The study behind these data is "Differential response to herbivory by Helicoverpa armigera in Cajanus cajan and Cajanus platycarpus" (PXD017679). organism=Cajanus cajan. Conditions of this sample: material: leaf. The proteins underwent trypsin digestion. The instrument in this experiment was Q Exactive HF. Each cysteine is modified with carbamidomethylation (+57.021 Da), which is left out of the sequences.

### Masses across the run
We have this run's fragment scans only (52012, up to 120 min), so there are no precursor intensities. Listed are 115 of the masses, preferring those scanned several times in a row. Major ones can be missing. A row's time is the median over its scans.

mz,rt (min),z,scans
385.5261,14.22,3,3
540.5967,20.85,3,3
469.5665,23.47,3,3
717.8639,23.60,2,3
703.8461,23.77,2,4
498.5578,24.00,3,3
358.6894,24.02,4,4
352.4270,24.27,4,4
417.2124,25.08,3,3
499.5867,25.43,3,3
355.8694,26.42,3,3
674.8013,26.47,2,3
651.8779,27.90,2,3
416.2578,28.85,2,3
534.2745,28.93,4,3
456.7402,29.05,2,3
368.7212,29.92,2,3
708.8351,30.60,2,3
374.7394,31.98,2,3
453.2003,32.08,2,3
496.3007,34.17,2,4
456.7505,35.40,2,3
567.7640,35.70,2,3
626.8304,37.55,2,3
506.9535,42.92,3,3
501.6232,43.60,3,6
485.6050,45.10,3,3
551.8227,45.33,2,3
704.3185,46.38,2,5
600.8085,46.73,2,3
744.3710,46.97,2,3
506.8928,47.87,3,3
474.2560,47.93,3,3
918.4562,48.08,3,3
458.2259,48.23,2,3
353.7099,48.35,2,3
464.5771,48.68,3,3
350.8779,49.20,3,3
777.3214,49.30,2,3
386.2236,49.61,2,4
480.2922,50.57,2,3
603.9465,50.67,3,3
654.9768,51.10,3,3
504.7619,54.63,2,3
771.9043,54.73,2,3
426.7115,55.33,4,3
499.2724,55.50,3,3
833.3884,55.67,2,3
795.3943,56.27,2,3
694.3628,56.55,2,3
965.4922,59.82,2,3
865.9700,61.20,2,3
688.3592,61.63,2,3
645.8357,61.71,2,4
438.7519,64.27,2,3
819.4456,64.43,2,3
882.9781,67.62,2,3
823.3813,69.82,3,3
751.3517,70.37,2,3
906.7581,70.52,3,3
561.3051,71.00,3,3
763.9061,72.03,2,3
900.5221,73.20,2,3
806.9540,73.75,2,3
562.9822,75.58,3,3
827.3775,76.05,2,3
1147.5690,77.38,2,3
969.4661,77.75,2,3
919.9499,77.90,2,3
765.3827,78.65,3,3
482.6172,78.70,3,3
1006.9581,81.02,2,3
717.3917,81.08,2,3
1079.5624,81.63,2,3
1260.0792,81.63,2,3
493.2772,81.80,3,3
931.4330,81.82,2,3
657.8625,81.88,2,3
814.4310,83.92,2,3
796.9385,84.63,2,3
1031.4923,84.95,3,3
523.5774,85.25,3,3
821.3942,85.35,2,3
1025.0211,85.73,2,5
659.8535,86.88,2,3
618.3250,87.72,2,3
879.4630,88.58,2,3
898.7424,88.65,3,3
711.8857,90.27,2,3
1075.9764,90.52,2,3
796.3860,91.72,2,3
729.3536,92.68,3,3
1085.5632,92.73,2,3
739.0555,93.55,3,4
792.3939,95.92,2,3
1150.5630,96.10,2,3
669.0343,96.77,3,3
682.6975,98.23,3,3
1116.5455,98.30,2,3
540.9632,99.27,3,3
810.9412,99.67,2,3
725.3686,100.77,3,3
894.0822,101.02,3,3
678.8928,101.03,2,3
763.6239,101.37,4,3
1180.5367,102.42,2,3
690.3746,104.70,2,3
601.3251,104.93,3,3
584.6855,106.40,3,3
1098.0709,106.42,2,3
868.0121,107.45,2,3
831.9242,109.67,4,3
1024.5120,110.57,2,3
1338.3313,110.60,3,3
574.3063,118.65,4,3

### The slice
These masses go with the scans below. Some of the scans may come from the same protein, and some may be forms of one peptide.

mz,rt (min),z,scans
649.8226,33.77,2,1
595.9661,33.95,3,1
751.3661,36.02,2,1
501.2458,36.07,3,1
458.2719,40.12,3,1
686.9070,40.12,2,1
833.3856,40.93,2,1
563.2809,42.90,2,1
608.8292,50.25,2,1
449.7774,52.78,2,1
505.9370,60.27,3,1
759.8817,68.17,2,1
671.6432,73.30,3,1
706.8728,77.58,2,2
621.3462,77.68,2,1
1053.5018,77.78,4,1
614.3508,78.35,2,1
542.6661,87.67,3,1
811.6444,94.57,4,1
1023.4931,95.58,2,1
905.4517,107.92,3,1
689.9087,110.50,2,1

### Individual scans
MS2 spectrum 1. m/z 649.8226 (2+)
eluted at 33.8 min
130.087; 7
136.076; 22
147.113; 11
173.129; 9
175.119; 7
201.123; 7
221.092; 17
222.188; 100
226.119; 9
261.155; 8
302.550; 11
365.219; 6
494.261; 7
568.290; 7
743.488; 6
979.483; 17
Ions assigned: 147.113 (y1), 365.219 (y3), 494.261 (y4), 979.483 (y8), 568.290 (y10^2+), 221.092 (b2), 130.087 (y1-NH3), 136.076 (Y immonium)
Peptide matches:
1. YGVNKQDEAFK | 98%
Source protein: Protein TIC110, chloroplastic (KK1_005562, A0A151U0Y1)

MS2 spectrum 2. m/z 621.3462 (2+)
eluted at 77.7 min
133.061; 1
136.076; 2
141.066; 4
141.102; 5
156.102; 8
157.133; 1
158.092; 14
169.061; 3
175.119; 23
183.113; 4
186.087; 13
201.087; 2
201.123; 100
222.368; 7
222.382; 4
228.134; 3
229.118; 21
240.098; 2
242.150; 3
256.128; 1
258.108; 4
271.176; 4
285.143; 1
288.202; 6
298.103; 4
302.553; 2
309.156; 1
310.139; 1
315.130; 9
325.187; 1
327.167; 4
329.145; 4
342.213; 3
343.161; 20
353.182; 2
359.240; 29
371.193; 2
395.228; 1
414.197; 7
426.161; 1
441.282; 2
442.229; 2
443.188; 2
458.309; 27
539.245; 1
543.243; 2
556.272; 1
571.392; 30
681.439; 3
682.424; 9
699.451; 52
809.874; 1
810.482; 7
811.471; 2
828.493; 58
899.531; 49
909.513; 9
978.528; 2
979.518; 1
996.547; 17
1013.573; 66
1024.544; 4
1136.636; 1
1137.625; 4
Ions assigned: 175.119 (y1), 288.202 (y2), 359.240 (y3), 458.309 (y4), 571.392 (y5), 699.451 (y6), 828.493 (y7), 899.531 (y8), 1013.573 (y9), 229.118 (b2), 343.161 (b3), 414.197 (b4), 543.243 (b5), 158.092 (y1-NH3), 271.176 (y2-NH3), 342.213 (y3-NH3), 441.282 (y4-NH3), 682.424 (y6-NH3), 810.482 (y7-H2O), 811.471 (y7-NH3), 996.547 (y9-NH3), 201.123 (a2), 186.087 (NA internal), 201.087 (AE internal), 228.134 (IN internal), 240.098 (EQ-H2O internal), 242.150 (QL internal), 258.108 (EQ internal), 315.130 (NAE internal), 329.145 (AEQ internal), 353.182 (EQL-H2O internal), 371.193 (EQL internal), 442.229 (AEQL internal), 443.188 (NAEQ internal)
Peptide matches:
1. DINAEQLVALR | 99%
Source protein: Protein TIC110, chloroplastic (KK1_005562, A0A151U0Y1)

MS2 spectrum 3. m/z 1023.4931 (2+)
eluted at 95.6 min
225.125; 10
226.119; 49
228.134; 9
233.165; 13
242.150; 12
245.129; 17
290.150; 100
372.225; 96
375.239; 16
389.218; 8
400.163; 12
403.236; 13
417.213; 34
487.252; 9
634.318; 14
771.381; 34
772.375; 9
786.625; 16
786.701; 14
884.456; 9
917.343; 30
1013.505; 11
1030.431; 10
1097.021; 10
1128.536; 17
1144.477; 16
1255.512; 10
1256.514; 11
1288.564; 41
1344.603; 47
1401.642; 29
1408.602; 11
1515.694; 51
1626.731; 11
Ions assigned: 372.225 (y3), 487.252 (y4), 634.318 (y5), 771.381 (y6), 884.456 (y7), 1013.505 (y8), 1128.536 (y9), 1288.564 (y10), 1401.642 (y11), 1515.694 (y12), 290.150 (b3), 403.236 (b4), 1626.731 (y13-NH3), 375.239 (a4), 226.119 (PQ internal), 228.134 (NL internal), 242.150 (LQ internal), 389.218 (FLQ internal), 400.163 (HFD internal)
Peptide matches:
1. AAFLQNLCDELHFDPQK | 99%
Source protein: Protein TIC110, chloroplastic (KK1_005562, A0A151U0Y1)

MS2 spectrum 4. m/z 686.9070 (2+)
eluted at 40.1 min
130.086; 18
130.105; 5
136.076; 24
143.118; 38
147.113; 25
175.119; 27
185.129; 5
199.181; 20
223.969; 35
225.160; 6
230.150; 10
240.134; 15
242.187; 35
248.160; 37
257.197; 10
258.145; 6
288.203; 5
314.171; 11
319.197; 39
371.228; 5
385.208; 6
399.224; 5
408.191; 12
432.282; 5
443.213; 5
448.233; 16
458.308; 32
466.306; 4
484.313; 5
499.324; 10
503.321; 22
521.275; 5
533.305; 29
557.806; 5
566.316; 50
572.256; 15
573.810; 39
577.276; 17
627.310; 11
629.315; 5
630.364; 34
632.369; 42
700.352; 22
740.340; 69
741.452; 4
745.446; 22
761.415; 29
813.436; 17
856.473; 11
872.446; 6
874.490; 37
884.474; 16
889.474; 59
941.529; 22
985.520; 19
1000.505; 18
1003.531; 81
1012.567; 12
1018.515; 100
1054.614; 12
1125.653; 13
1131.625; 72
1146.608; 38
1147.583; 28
Ions assigned: 147.113 (y1), 248.160 (y2), 319.197 (y3), 432.282 (y4), 503.321 (y5), 745.446 (y7), 874.490 (y8), 1003.531 (y9), 1131.625 (y10), 566.316 (y10^2+), 630.364 (y11^2+), 242.187 (b2), 499.324 (b4), 741.452 (b6), 371.228 (b6^2+), 941.529 (b8), 1054.614 (b9), 1125.653 (b10), 130.086 (y1-NH3), 230.150 (y2-H2O), 856.473 (y8-H2O), 985.520 (y9-H2O), 557.806 (y10-NH3^2+), 225.160 (b2-NH3), 185.129 (AI internal), 240.134 (KE-H2O internal), 257.197 (KK internal), 258.145 (KE internal), 314.171 (IEA internal), 385.208 (EAIA internal), 443.213 (EIEA internal)
Peptide matches:
1. LKKEEIEAIATK | 99%
Source protein: Protein TIC110, chloroplastic (KK1_005562, A0A151U0Y1)

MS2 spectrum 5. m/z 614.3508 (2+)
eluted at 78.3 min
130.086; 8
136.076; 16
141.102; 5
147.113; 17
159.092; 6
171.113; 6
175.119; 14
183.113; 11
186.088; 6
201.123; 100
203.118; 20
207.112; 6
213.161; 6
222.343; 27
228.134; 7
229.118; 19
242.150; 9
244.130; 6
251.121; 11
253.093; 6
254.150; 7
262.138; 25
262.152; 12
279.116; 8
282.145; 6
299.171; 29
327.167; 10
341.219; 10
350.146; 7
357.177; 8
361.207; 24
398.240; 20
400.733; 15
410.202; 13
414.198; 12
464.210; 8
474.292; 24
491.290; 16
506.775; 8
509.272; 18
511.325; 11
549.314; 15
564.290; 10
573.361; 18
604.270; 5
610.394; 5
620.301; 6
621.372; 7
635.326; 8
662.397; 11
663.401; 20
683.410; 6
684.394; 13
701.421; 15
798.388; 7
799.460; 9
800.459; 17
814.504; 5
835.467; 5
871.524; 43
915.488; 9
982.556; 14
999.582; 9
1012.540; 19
Ions assigned: 147.113 (y1), 262.138 (y2), 361.207 (y3), 474.292 (y4), 573.361 (y5), 701.421 (y6), 814.504 (y7), 871.524 (y8), 999.582 (y9), 229.118 (b2), 357.177 (b3), 414.198 (b4), 130.086 (y1-NH3), 244.130 (y2-H2O), 683.410 (y6-H2O), 684.394 (y6-NH3), 982.556 (y9-NH3), 491.290 (y9-H2O^2+), 509.272 (b5-H2O), 201.123 (a2), 171.113 (GI internal), 186.088 (QG internal), 213.161 (VL internal), 228.134 (QV internal), 242.150 (LQ internal), 299.171 (LQG internal), 341.219 (IQV internal), 398.240 (GIQV internal)
Peptide matches:
1. DLQGIQVLVDK | 99%
Source protein: Protein TIC110, chloroplastic (KK1_005562, A0A151U0Y1)

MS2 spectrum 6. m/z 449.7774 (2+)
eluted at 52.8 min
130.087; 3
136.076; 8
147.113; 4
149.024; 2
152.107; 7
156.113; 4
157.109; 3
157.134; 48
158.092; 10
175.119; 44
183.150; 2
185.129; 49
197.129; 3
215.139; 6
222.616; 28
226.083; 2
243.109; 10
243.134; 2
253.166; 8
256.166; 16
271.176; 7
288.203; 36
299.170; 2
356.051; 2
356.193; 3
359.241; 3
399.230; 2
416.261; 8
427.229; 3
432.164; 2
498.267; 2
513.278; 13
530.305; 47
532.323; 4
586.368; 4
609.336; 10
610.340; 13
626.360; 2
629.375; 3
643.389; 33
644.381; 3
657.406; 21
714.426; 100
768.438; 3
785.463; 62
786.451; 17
Ions assigned: 175.119 (y1), 288.203 (y2), 416.261 (y3), 530.305 (y4), 643.389 (y5), 714.426 (y6), 785.463 (y7), 185.129 (b2), 256.166 (b3), 157.109 (y1-H2O), 158.092 (y1-NH3), 271.176 (y2-NH3), 513.278 (y4-NH3), 626.360 (y5-NH3), 768.438 (y7-NH3), 157.134 (a2), 243.109 (NQ internal), 299.170 (ALN internal), 356.193 (LNQ internal), 427.229 (ALNQ internal)
Peptide matches:
1. LAALNQLR | 99%
Source protein: Protein TIC110, chloroplastic (KK1_005562, A0A151U0Y1)

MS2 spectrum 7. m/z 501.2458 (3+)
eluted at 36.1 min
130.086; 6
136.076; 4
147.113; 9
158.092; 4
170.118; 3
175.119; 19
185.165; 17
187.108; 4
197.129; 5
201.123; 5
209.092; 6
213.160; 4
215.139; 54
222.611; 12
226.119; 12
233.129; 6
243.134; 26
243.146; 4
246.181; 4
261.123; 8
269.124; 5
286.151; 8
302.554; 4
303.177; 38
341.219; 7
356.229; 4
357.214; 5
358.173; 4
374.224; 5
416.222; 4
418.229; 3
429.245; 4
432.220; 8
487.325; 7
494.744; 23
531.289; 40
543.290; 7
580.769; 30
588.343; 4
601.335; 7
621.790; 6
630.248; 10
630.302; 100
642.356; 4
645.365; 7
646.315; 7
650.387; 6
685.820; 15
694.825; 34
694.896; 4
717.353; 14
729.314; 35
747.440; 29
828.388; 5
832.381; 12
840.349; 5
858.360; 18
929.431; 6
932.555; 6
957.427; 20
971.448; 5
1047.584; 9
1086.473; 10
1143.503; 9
Ions assigned: 175.119 (y1), 303.177 (y2), 432.220 (y3), 531.289 (y4), 646.315 (y5), 717.353 (y6), 832.381 (y7), 494.744 (y8^2+), 580.769 (y10^2+), 630.302 (y11^2+), 694.825 (y12^2+), 243.134 (b2), 971.448 (b9), 158.092 (y1-NH3), 286.151 (y2-NH3), 1086.473 (y9-NH3), 1143.503 (y10-NH3), 621.790 (y11-NH3^2+), 685.820 (y12-H2O^2+), 215.139 (a2)
Peptide matches:
1. LEVGDRDADVEQR | 99%
Source protein: Protein TIC110, chloroplastic (KK1_005562, A0A151U0Y1)
Probably mixed in: IVNKDGKPYIQVK (3+), giving 147.113 (y1), 213.160 (b2), 246.181 (y2), 487.325 (y4), 650.387 (y5), 747.440 (y6), 932.555 (y8), 1047.584 (y9)

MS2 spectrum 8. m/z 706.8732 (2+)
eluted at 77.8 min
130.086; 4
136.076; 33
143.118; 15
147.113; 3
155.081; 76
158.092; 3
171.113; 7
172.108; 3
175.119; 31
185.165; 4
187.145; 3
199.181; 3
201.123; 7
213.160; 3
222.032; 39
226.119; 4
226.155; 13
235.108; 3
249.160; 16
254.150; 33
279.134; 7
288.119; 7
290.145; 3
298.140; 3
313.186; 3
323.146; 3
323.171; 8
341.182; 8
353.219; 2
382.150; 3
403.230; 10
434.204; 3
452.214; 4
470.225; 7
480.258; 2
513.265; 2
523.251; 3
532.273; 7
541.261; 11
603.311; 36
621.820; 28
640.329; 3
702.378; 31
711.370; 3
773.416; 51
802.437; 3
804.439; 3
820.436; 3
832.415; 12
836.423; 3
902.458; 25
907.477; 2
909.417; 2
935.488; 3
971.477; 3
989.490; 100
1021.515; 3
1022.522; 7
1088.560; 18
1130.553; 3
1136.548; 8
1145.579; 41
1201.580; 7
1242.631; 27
Ions assigned: 175.119 (y1), 290.145 (y2), 403.230 (y3), 532.273 (y4), 603.311 (y5), 702.378 (y6), 773.416 (y7), 902.458 (y8), 989.490 (y9), 1088.560 (y10), 1145.579 (y11), 1242.631 (y12), 621.820 (y12^2+), 171.113 (b2), 640.329 (b7), 711.370 (b8), 158.092 (y1-NH3), 971.477 (y9-H2O), 143.118 (a2), 155.081 (PG internal), 254.150 (VPG internal), 288.119 (SEA internal), 341.182 (PGVS internal), 353.219 (VPGV internal), 470.225 (PGVSE internal), 541.261 (PGVSEA internal)
Peptide matches:
1. AVPGVSEAVAELDR | 99%
Source protein: Protein TIC110, chloroplastic (KK1_005562, A0A151U0Y1)

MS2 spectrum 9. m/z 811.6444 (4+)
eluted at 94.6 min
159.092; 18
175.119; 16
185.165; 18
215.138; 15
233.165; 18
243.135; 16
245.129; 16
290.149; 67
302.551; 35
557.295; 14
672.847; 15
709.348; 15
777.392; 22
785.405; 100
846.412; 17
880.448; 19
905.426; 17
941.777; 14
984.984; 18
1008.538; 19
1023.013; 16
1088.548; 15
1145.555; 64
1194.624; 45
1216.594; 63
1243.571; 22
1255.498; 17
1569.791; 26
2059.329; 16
Ions assigned: 175.119 (y1), 709.348 (y5), 846.412 (y6), 1088.548 (y8), 1145.555 (y9), 1216.594 (y10), 672.847 (y11^2+), 1569.791 (y13), 785.405 (y13^2+), 984.984 (y16^2+), 1243.571 (y20^2+), 290.149 (b3), 215.138 (EL-CO internal), 243.135 (EL internal)
Peptide matches:
1. AAFLQNLCDELHFDPQKAGELHEEIYR | 90%
Source protein: Protein TIC110, chloroplastic (KK1_005562, A0A151U0Y1)

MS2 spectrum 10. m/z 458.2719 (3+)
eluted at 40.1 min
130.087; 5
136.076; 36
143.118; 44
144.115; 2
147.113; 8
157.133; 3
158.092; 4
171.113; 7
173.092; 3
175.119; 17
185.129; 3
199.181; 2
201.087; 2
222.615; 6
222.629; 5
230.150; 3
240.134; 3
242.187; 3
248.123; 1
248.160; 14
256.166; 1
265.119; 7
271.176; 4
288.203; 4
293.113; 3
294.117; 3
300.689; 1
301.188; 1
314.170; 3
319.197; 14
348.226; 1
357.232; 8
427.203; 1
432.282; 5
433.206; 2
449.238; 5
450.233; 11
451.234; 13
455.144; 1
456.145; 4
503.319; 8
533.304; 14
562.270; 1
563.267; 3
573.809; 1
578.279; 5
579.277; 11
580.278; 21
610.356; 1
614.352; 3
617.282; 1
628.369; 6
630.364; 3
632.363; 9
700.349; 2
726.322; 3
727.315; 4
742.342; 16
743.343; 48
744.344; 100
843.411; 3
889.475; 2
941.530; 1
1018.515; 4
The same neutral mass as scan 4, at another charge and at about the same time. Recurring here: scan 4's b2, b8, y1, y2, y3, y4, y5 and y11^2+.
Ions assigned: 147.113 (y1), 248.160 (y2), 319.197 (y3), 432.282 (y4), 503.319 (y5), 632.363 (y6), 630.364 (y11^2+), 242.187 (b2), 628.369 (b5), 941.530 (b8), 130.087 (y1-NH3), 230.150 (y2-H2O), 301.188 (y3-H2O), 614.352 (y6-H2O), 610.356 (b5-H2O)
Peptide matches:
1. LKKEEIEAIATK | 99%
Source protein: Protein TIC110, chloroplastic (KK1_005562, A0A151U0Y1)

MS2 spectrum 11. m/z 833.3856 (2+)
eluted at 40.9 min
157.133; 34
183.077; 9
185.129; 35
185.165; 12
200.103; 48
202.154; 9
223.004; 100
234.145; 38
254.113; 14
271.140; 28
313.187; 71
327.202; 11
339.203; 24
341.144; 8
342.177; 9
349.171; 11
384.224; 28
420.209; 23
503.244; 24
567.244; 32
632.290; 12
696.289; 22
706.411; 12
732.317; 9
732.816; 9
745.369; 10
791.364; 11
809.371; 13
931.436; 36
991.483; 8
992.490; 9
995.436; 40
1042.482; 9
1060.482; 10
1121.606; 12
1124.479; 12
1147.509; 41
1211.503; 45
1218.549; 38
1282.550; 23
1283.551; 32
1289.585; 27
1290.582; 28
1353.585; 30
Ions assigned: 234.145 (y2), 349.171 (y3), 420.209 (y4), 567.244 (y5), 696.289 (y6), 809.371 (y7), 995.436 (y9), 1124.479 (y10), 1211.503 (y11), 1282.550 (y12), 1353.585 (y13), 185.129 (b2), 313.187 (b3), 384.224 (b4), 503.244 (y5-CH4SO), 632.290 (y6-CH4SO), 745.369 (y7-CH4SO), 791.364 (y7-H2O), 931.436 (y9-CH4SO), 1060.482 (y10-CH4SO), 1147.509 (y11-CH4SO), 1218.549 (y12-CH4SO), 1289.585 (y13-CH4SO), 732.317 (y14-H2O^2+), 732.816 (y14-NH3^2+), 157.133 (a2), 200.103 (AQ internal), 271.140 (AQA internal), 342.177 (AQAA internal), 1283.551 (y12 isotope), 1290.582 (y13-CH4SO isotope)
Peptide matches:
1. LAQAASEGELEM[+15.9949]ADSK | 99%
Source protein: Protein TIC110, chloroplastic (KK1_005562, A0A151U0Y1)

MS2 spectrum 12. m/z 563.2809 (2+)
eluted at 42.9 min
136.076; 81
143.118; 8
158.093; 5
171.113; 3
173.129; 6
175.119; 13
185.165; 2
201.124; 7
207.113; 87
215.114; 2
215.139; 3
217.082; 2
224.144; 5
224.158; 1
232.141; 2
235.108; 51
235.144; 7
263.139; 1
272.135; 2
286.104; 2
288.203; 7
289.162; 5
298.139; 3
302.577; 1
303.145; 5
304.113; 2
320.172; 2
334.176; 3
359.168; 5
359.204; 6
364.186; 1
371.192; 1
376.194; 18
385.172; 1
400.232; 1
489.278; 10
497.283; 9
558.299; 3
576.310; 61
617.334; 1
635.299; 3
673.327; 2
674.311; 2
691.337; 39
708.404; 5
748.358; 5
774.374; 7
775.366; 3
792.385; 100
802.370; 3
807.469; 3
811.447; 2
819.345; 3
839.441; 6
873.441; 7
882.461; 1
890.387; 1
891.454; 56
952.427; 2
Ions assigned: 175.119 (y1), 232.141 (y2), 289.162 (y3), 376.194 (y4), 489.278 (y5), 576.310 (y6), 691.337 (y7), 792.385 (y8), 891.454 (y9), 235.108 (b2), 334.176 (b3), 158.093 (y1-NH3), 215.114 (y2-NH3), 272.135 (y3-NH3), 359.168 (y4-NH3), 558.299 (y6-H2O), 673.327 (y7-H2O), 674.311 (y7-NH3), 774.374 (y8-H2O), 873.441 (y9-H2O), 207.113 (a2), 173.129 (VT-CO internal), 201.124 (VT internal), 217.082 (TD internal), 235.144 (YV-CO internal), 263.139 (YV internal), 286.104 (TDS-H2O internal), 304.113 (TDS internal), 364.186 (YVT internal), 136.076 (Y immonium)
Peptide matches:
1. AYVTDSLSGGR | 99%
Source protein: Protein TIC110, chloroplastic (KK1_005562, A0A151U0Y1)

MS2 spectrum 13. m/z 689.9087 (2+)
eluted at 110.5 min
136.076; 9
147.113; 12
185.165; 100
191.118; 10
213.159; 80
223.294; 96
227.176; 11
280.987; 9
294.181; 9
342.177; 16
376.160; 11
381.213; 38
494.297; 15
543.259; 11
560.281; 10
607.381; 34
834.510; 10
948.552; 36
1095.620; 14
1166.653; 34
Ions assigned: 147.113 (y1), 294.181 (y2), 381.213 (y3), 494.297 (y4), 607.381 (y5), 834.510 (y7), 948.552 (y8), 1095.620 (y9), 1166.653 (y10), 213.159 (b2), 185.165 (a2), 227.176 (LL internal), 342.177 (NNL internal), 376.160 (FNN internal)
Peptide matches:
1. VLAFNNLLISFK | 99%
Source protein: Protein TIC110, chloroplastic (KK1_005562, A0A151U0Y1)

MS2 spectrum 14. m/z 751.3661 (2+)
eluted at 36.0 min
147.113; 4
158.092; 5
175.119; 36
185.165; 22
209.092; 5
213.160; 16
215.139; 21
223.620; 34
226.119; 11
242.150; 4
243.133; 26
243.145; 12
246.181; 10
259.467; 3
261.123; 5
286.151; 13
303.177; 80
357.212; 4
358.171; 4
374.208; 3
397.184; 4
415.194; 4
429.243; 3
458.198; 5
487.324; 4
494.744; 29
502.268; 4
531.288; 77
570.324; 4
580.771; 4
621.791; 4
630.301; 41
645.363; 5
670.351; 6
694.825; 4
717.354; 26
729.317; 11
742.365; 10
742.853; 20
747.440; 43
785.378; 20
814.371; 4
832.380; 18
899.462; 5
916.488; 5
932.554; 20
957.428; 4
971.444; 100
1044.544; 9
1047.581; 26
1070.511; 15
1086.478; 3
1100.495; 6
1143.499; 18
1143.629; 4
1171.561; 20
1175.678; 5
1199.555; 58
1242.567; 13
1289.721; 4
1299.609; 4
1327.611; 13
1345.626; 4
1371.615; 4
The same neutral mass as scan 7, at another charge and at about the same time. The peaks in common include scan 7's y2, y4, y6, y7, y8^2+, y10^2+, y11^2+ and y12^2+.
Ions assigned: 175.119 (y1), 303.177 (y2), 531.288 (y4), 717.354 (y6), 832.380 (y7), 494.744 (y8^2+), 580.771 (y10^2+), 630.301 (y11^2+), 694.825 (y12^2+), 243.133 (b2), 670.351 (b6), 785.378 (b7), 971.444 (b9), 1070.511 (b10), 1199.555 (b11), 1327.611 (b12), 158.092 (y1-NH3), 286.151 (y2-NH3), 415.194 (y3-NH3), 814.371 (y7-H2O), 1086.478 (y9-NH3), 1143.499 (y10-NH3), 1242.567 (y11-NH3), 621.791 (y11-NH3^2+), 1371.615 (y12-NH3), 215.139 (a2), 1171.561 (a11), 1299.609 (a12), 742.365 (precursor-H2O^2+), 742.853 (precursor-NH3^2+), 458.198 (DRDA internal)
Peptide matches:
1. LEVGDRDADVEQR | 99%
Source protein: Protein TIC110, chloroplastic (KK1_005562, A0A151U0Y1)

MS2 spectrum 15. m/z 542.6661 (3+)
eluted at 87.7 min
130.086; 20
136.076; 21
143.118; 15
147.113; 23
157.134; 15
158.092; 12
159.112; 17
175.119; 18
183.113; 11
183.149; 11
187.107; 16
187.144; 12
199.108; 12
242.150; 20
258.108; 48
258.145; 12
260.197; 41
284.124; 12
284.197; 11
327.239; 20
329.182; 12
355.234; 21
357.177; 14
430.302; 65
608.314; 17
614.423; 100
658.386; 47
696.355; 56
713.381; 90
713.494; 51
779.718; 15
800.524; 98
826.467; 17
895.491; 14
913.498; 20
Ions assigned: 147.113 (y1), 260.197 (y2), 187.144 (y3^2+), 430.302 (y4), 614.423 (y6), 713.494 (y7), 800.524 (y8), 713.381 (b6), 826.467 (b7), 913.498 (b8), 130.086 (y1-NH3), 696.355 (b6-NH3), 895.491 (b8-H2O), 159.112 (SV-CO internal), 187.107 (SV internal), 242.150 (AIG internal), 258.145 (SVA internal), 284.197 (VAI internal), 355.234 (AIGI internal), 357.177 (ENI internal)
Peptide matches:
1. KLVEENISVAIGILK | 99%
Source protein: Protein TIC110, chloroplastic (KK1_005562, A0A151U0Y1)

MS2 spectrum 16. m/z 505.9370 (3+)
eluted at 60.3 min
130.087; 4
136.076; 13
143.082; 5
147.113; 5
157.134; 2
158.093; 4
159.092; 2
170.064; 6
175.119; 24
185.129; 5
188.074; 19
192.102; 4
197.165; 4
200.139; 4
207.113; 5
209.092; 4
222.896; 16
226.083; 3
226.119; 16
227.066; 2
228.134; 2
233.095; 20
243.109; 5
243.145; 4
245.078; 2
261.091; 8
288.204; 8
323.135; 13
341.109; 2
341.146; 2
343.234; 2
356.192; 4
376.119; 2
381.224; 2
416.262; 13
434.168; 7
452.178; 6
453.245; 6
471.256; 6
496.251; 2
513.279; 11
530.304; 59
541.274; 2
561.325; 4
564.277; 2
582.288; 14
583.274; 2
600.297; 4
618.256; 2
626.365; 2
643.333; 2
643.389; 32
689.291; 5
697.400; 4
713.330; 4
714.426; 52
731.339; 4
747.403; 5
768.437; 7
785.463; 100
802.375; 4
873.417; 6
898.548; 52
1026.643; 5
Relative to scan 6, the neutral mass is about 617.25 Da heavier. The peaks in common include that scan's y1, y2, y3, y4, y5, y6 and y7. Moved by the same mass: that scan's b2 to 802.375 (b7 here), b3 to 873.417 (b8 here).
Ions assigned: 175.119 (y1), 288.204 (y2), 416.262 (y3), 530.304 (y4), 643.389 (y5), 714.426 (y6), 785.463 (y7), 898.548 (y8), 1026.643 (y9), 261.091 (b2), 376.119 (b3), 618.256 (b5), 731.339 (b6), 802.375 (b7), 873.417 (b8), 158.093 (y1-NH3), 513.279 (y4-NH3), 626.365 (y5-NH3), 697.400 (y6-NH3), 768.437 (y7-NH3), 713.330 (b6-H2O), 233.095 (a2), 143.082 (AA internal), 157.134 (LA-CO internal), 185.129 (LA internal), 200.139 (LN-CO internal), 227.066 (ED-H2O internal), 228.134 (LN internal), 243.109 (NQ internal), 243.145 (NK internal), 245.078 (ED internal), 356.192 (LNQ internal), 471.256 (DNKL internal)
Peptide matches:
1. MEDNKLAALNQLR | 99%
Source protein: Protein TIC110, chloroplastic (KK1_005562, A0A151U0Y1)

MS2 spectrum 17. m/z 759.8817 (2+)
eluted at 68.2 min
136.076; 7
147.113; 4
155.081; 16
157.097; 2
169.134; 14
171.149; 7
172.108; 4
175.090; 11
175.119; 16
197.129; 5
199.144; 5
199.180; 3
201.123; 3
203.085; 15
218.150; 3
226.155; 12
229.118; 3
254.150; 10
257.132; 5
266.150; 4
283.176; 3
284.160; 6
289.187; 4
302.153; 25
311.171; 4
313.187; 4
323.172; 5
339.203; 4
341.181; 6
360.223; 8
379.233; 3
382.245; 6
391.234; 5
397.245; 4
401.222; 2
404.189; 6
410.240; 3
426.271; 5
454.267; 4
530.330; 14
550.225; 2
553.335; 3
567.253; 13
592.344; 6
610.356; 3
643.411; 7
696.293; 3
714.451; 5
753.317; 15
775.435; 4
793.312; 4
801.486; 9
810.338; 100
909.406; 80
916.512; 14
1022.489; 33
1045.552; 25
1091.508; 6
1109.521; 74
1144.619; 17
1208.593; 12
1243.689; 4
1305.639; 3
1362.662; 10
Ions assigned: 175.119 (y1), 404.189 (y4), 567.253 (y5), 696.293 (y6), 753.317 (y7), 810.338 (y8), 909.406 (y9), 1022.489 (y10), 1109.521 (y11), 1208.593 (y12), 1305.639 (y13), 1362.662 (y14), 157.097 (b2), 311.171 (b4), 410.240 (b5), 610.356 (b7), 550.225 (y5-NH3), 793.312 (y8-NH3), 1091.508 (y11-H2O), 592.344 (b7-H2O), 283.176 (a4), 382.245 (a5), 155.081 (GP internal), 169.134 (PV-CO internal), 197.129 (PV internal), 201.123 (SL internal), 254.150 (VGP internal), 266.150 (PVS-H2O internal), 284.160 (PVS internal), 341.181 (GPVS internal), 397.245 (PVSL internal), 553.335 (PVSLVG internal), 136.076 (Y immonium)
Peptide matches:
1. GVGPVSLVGGEYGGDR | 99%
Source protein: Protein TIC110, chloroplastic (KK1_005562, A0A151U0Y1)

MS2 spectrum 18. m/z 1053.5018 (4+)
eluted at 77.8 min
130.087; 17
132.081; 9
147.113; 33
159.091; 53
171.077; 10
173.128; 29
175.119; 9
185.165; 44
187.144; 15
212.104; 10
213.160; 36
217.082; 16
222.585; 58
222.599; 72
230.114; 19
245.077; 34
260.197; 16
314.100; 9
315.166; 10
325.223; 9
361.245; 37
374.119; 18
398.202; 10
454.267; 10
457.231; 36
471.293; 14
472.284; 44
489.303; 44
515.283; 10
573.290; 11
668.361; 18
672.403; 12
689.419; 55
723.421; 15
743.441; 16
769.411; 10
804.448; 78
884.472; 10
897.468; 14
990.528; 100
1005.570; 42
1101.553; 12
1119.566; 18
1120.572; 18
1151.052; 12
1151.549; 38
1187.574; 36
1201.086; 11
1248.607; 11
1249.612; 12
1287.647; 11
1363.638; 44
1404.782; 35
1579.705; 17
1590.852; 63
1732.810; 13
Ions assigned: 147.113 (y1), 260.197 (y2), 361.245 (y3), 489.303 (y4), 689.419 (y6), 804.448 (y7), 990.528 (y8), 1119.566 (y9), 1248.607 (y10), 1363.638 (y11), 1579.705 (y13), 213.160 (b2), 457.231 (b4), 884.472 (b8), 1187.574 (b11), 1732.810 (b16), 1151.052 (b21^2+), 130.087 (y1-NH3), 471.293 (y4-H2O), 1101.553 (y9-H2O), 185.165 (a2), 212.104 (TQ-H2O internal), 217.082 (ES internal), 230.114 (TQ internal), 245.077 (ED internal), 315.166 (KGE internal), 325.223 (PVK internal), 374.119 (EDE internal), 454.267 (EPVK internal), 668.361 (PVKEDV internal), 159.091 (W immonium), 1120.572 (y9 isotope), 1151.549 (b21^2+ isotope), 1249.612 (y10 isotope)
Peptide matches:
1. LVEDIKGESTDVSTEEPVKEDVTQSEDEEWDSIQTLK with an M+3 precursor | 90%
Source protein: Protein TIC110, chloroplastic (KK1_005562, A0A151U0Y1)

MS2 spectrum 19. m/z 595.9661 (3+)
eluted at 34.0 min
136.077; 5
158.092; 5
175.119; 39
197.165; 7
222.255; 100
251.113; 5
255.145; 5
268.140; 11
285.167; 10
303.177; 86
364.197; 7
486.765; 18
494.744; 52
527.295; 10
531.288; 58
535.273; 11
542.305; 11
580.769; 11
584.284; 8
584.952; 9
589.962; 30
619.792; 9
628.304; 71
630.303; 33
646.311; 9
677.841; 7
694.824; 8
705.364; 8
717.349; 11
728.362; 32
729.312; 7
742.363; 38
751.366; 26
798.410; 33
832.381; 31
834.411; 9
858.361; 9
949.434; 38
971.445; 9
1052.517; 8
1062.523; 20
Relative to scan 14, this peptide measures about 284.16 Da heavier. Shared peaks include scan 14's y2, y4, y6, y7, y8^2+, y10^2+, y11^2+ and y12^2+. Moved by the same mass: that scan's b2 to 527.295 (b4 here).
Ions assigned: 175.119 (y1), 303.177 (y2), 531.288 (y4), 646.311 (y5), 717.349 (y6), 832.381 (y7), 494.744 (y8^2+), 580.769 (y10^2+), 630.303 (y11^2+), 694.824 (y12^2+), 751.366 (y13^2+), 285.167 (b2), 527.295 (b4), 798.410 (b7), 535.273 (b9^2+), 628.304 (b11^2+), 677.841 (b12^2+), 742.363 (b13^2+), 158.092 (y1-NH3), 268.140 (b2-NH3), 255.145 (b4-H2O^2+), 1052.517 (b9-NH3), 619.792 (b11-NH3^2+), 589.962 (precursor-H2O^3+)
Peptide matches:
1. QRLEVGDRDADVEQR | 99%
Source protein: Protein TIC110, chloroplastic (KK1_005562, A0A151U0Y1)

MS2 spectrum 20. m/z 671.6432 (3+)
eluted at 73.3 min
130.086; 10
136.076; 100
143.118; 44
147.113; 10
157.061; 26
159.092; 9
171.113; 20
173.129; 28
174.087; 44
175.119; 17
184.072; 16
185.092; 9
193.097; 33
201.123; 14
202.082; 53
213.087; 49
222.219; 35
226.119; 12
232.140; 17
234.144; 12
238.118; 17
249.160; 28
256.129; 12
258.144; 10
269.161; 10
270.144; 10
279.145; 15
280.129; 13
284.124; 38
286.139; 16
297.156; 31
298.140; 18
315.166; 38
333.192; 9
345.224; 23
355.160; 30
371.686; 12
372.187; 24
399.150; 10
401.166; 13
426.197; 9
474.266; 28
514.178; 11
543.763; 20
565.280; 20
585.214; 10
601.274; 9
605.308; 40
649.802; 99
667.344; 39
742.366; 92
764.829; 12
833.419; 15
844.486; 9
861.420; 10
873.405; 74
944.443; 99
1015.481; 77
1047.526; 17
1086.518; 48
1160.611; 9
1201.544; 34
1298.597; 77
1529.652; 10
Ions assigned: 175.119 (y1), 232.140 (y2), 345.224 (y3), 474.266 (y4), 605.308 (y5), 742.366 (y6), 371.686 (y6^2+), 873.405 (y7), 944.443 (y8), 1015.481 (y9), 1086.518 (y10), 543.763 (y10^2+), 1201.544 (y11), 601.274 (y11^2+), 1298.597 (y12), 649.802 (y12^2+), 764.829 (y14^2+), 202.082 (b2), 315.166 (b3), 372.187 (b4), 184.072 (b2-H2O), 297.156 (b3-H2O), 298.140 (b3-NH3), 355.160 (b4-NH3), 174.087 (a2), 143.118 (LG-CO internal), 171.113 (LG internal), 173.129 (SL-CO internal), 185.092 (DP-CO internal), 201.123 (SL internal), 213.087 (DP internal), 258.144 (SLG internal), 284.124 (PDA internal), 286.139 (GID internal), 399.150 (DPDA internal), 401.166 (GIDD internal), 426.197 (PDAAA internal)
Peptide matches:
1. NSLGIDDPDAAAMHMEIGR | 99%
Source protein: Protein TIC110, chloroplastic (KK1_005562, A0A151U0Y1)

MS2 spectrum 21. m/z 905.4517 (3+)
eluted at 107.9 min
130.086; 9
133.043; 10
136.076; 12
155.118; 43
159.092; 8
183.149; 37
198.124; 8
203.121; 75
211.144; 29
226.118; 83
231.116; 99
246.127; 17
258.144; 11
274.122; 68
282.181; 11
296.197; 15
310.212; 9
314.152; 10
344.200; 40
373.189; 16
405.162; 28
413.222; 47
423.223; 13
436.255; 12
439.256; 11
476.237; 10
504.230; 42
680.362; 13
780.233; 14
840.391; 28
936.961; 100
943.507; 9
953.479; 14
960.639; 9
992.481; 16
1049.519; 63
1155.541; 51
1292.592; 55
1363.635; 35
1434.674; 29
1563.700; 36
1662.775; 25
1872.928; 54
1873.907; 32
Ions assigned: 423.223 (y3), 680.362 (y6), 840.391 (y7), 953.479 (y8), 1155.541 (y10), 1292.592 (y11), 1363.635 (y12), 1434.674 (y13), 1563.700 (y14), 1662.775 (y15), 1872.928 (y17), 936.961 (y17^2+), 1049.519 (y19^2+), 231.116 (b2), 344.200 (b3), 504.230 (b4), 130.086 (y1-NH3), 258.144 (y2-H2O), 992.481 (y18-NH3^2+), 203.121 (a2), 476.237 (a4), 183.149 (IP-CO internal), 198.124 (PQ-CO internal), 211.144 (IP internal), 226.118 (PQ internal), 246.127 (LC-CO internal), 274.122 (LC internal), 310.212 (PIV internal), 405.162 (MLC internal), 436.255 (IPQP internal), 439.256 (PIVE internal), 133.043 (C(cam) immonium)
Peptide matches:
1. VMLCIPQPIVEAAHSDICGSLFEK | 99%
Source protein: Protein TIC110, chloroplastic (KK1_005562, A0A151U0Y1)

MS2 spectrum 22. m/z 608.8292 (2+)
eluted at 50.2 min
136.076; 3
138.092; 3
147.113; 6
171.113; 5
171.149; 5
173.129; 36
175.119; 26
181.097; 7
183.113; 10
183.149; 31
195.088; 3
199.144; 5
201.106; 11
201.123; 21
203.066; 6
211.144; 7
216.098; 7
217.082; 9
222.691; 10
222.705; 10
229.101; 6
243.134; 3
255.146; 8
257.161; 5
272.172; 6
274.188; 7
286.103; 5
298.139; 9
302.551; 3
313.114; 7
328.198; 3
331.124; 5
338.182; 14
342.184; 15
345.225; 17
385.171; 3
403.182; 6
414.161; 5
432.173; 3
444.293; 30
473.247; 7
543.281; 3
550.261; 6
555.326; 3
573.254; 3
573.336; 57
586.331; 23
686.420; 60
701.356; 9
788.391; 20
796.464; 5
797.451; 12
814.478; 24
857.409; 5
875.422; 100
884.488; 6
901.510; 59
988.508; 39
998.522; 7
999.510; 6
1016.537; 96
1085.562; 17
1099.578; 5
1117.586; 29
Ions assigned: 175.119 (y1), 274.188 (y2), 345.225 (y3), 444.293 (y4), 573.336 (y5), 686.420 (y6), 814.478 (y7), 901.510 (y8), 1016.537 (y9), 1117.586 (y10), 201.123 (b2), 403.182 (b4), 257.161 (y2-NH3), 328.198 (y3-NH3), 555.326 (y5-H2O), 796.464 (y7-H2O), 797.451 (y7-NH3), 884.488 (y8-NH3), 998.522 (y9-H2O), 999.510 (y9-NH3), 1099.578 (y10-H2O), 183.113 (b2-H2O), 298.139 (b3-H2O), 385.171 (b4-H2O), 173.129 (a2), 171.113 (VA internal), 203.066 (DS internal), 216.098 (SQ internal), 217.082 (TD internal), 243.134 (IE internal), 313.114 (DSQ-H2O internal), 331.124 (DSQ internal), 432.173 (TDSQ internal)
Peptide matches:
1. VTDSQIEVAVR | 99%
Source protein: Protein TIC110, chloroplastic (KK1_005562, A0A151U0Y1)

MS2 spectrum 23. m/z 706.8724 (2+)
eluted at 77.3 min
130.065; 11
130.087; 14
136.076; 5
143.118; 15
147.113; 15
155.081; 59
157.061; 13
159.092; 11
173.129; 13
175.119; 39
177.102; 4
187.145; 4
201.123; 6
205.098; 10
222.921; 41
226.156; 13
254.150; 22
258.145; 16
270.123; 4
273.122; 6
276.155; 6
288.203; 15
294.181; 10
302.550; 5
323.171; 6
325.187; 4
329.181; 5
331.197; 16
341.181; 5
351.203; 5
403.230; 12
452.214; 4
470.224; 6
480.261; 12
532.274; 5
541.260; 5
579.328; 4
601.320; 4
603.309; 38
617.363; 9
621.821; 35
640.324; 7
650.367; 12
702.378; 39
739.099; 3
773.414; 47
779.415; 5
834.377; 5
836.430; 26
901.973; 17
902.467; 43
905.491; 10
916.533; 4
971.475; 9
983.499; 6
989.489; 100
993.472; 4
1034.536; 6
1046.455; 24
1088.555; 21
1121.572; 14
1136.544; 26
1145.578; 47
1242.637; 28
Same precursor as scan 8. The peaks in common include that scan's y5, y6, y7, y9, y10, y11, y12 and y12^2+.
Ions assigned: 175.119 (y1), 403.230 (y3), 532.274 (y4), 603.309 (y5), 702.378 (y6), 773.414 (y7), 989.489 (y9), 1088.555 (y10), 1145.578 (y11), 1242.637 (y12), 621.821 (y12^2+), 325.187 (b4), 640.324 (b7), 273.122 (y2-NH3), 971.475 (y9-H2O), 143.118 (a2), 155.081 (PG internal), 254.150 (VPG internal), 341.181 (PGVS internal), 470.224 (PGVSE internal), 541.260 (PGVSEA internal)
Peptide matches:
1. AVPGVSEAVAELDR | 99%
Source protein: Protein TIC110, chloroplastic (KK1_005562, A0A151U0Y1)

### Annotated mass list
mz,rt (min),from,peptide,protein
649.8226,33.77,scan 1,YGVNKQDEAFK,"Protein TIC110, chloroplastic (A0A151U0Y1)"
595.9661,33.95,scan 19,QRLEVGDRDADVEQR,"Protein TIC110, chloroplastic (A0A151U0Y1)"
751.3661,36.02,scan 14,LEVGDRDADVEQR,"Protein TIC110, chloroplastic (A0A151U0Y1)"
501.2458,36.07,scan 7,LEVGDRDADVEQR,"Protein TIC110, chloroplastic (A0A151U0Y1)"
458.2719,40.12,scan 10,LKKEEIEAIATK,"Protein TIC110, chloroplastic (A0A151U0Y1)"
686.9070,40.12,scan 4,LKKEEIEAIATK,"Protein TIC110, chloroplastic (A0A151U0Y1)"
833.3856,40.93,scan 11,LAQAASEGELEM[+15.9949]ADSK,"Protein TIC110, chloroplastic (A0A151U0Y1)"
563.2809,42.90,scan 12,AYVTDSLSGGR,"Protein TIC110, chloroplastic (A0A151U0Y1)"
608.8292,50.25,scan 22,VTDSQIEVAVR,"Protein TIC110, chloroplastic (A0A151U0Y1)"
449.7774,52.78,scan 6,LAALNQLR,"Protein TIC110, chloroplastic (A0A151U0Y1)"
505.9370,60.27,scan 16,MEDNKLAALNQLR,"Protein TIC110, chloroplastic (A0A151U0Y1)"
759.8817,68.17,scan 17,GVGPVSLVGGEYGGDR,"Protein TIC110, chloroplastic (A0A151U0Y1)"
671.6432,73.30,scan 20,NSLGIDDPDAAAMHMEIGR,"Protein TIC110, chloroplastic (A0A151U0Y1)"
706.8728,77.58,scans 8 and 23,AVPGVSEAVAELDR,"Protein TIC110, chloroplastic (A0A151U0Y1)"
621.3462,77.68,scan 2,DINAEQLVALR,"Protein TIC110, chloroplastic (A0A151U0Y1)"
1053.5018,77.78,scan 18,LVEDIKGESTDVSTEEPVKEDVTQSEDEEWDSIQTLK with an M+3 precursor,"Protein TIC110, chloroplastic (A0A151U0Y1)"
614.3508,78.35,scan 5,DLQGIQVLVDK,"Protein TIC110, chloroplastic (A0A151U0Y1)"
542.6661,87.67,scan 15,KLVEENISVAIGILK,"Protein TIC110, chloroplastic (A0A151U0Y1)"
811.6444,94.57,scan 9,AAFLQNLCDELHFDPQKAGELHEEIYR,"Protein TIC110, chloroplastic (A0A151U0Y1)"
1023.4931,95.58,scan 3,AAFLQNLCDELHFDPQK,"Protein TIC110, chloroplastic (A0A151U0Y1)"
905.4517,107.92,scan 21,VMLCIPQPIVEAAHSDICGSLFEK,"Protein TIC110, chloroplastic (A0A151U0Y1)"
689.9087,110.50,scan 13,VLAFNNLLISFK,"Protein TIC110, chloroplastic (A0A151U0Y1)"

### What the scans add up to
- Scans 1, 2, 3, 4, 5, 6, 7, 8, 9, 10, 11, 12, 13, 14, 15, 16, 17, 18, 19, 20, 21, 22 and 23: 20 peptides of Protein TIC110, chloroplastic (KK1_005562, A0A151U0Y1). These scans cover residues 57-67, 145-167, 202-220, 225-239, 275-285, 302-312, 335-349, 354-379, 390-405, 416-439, 465-507, 532-555 and 636-672 of its 1000 residues.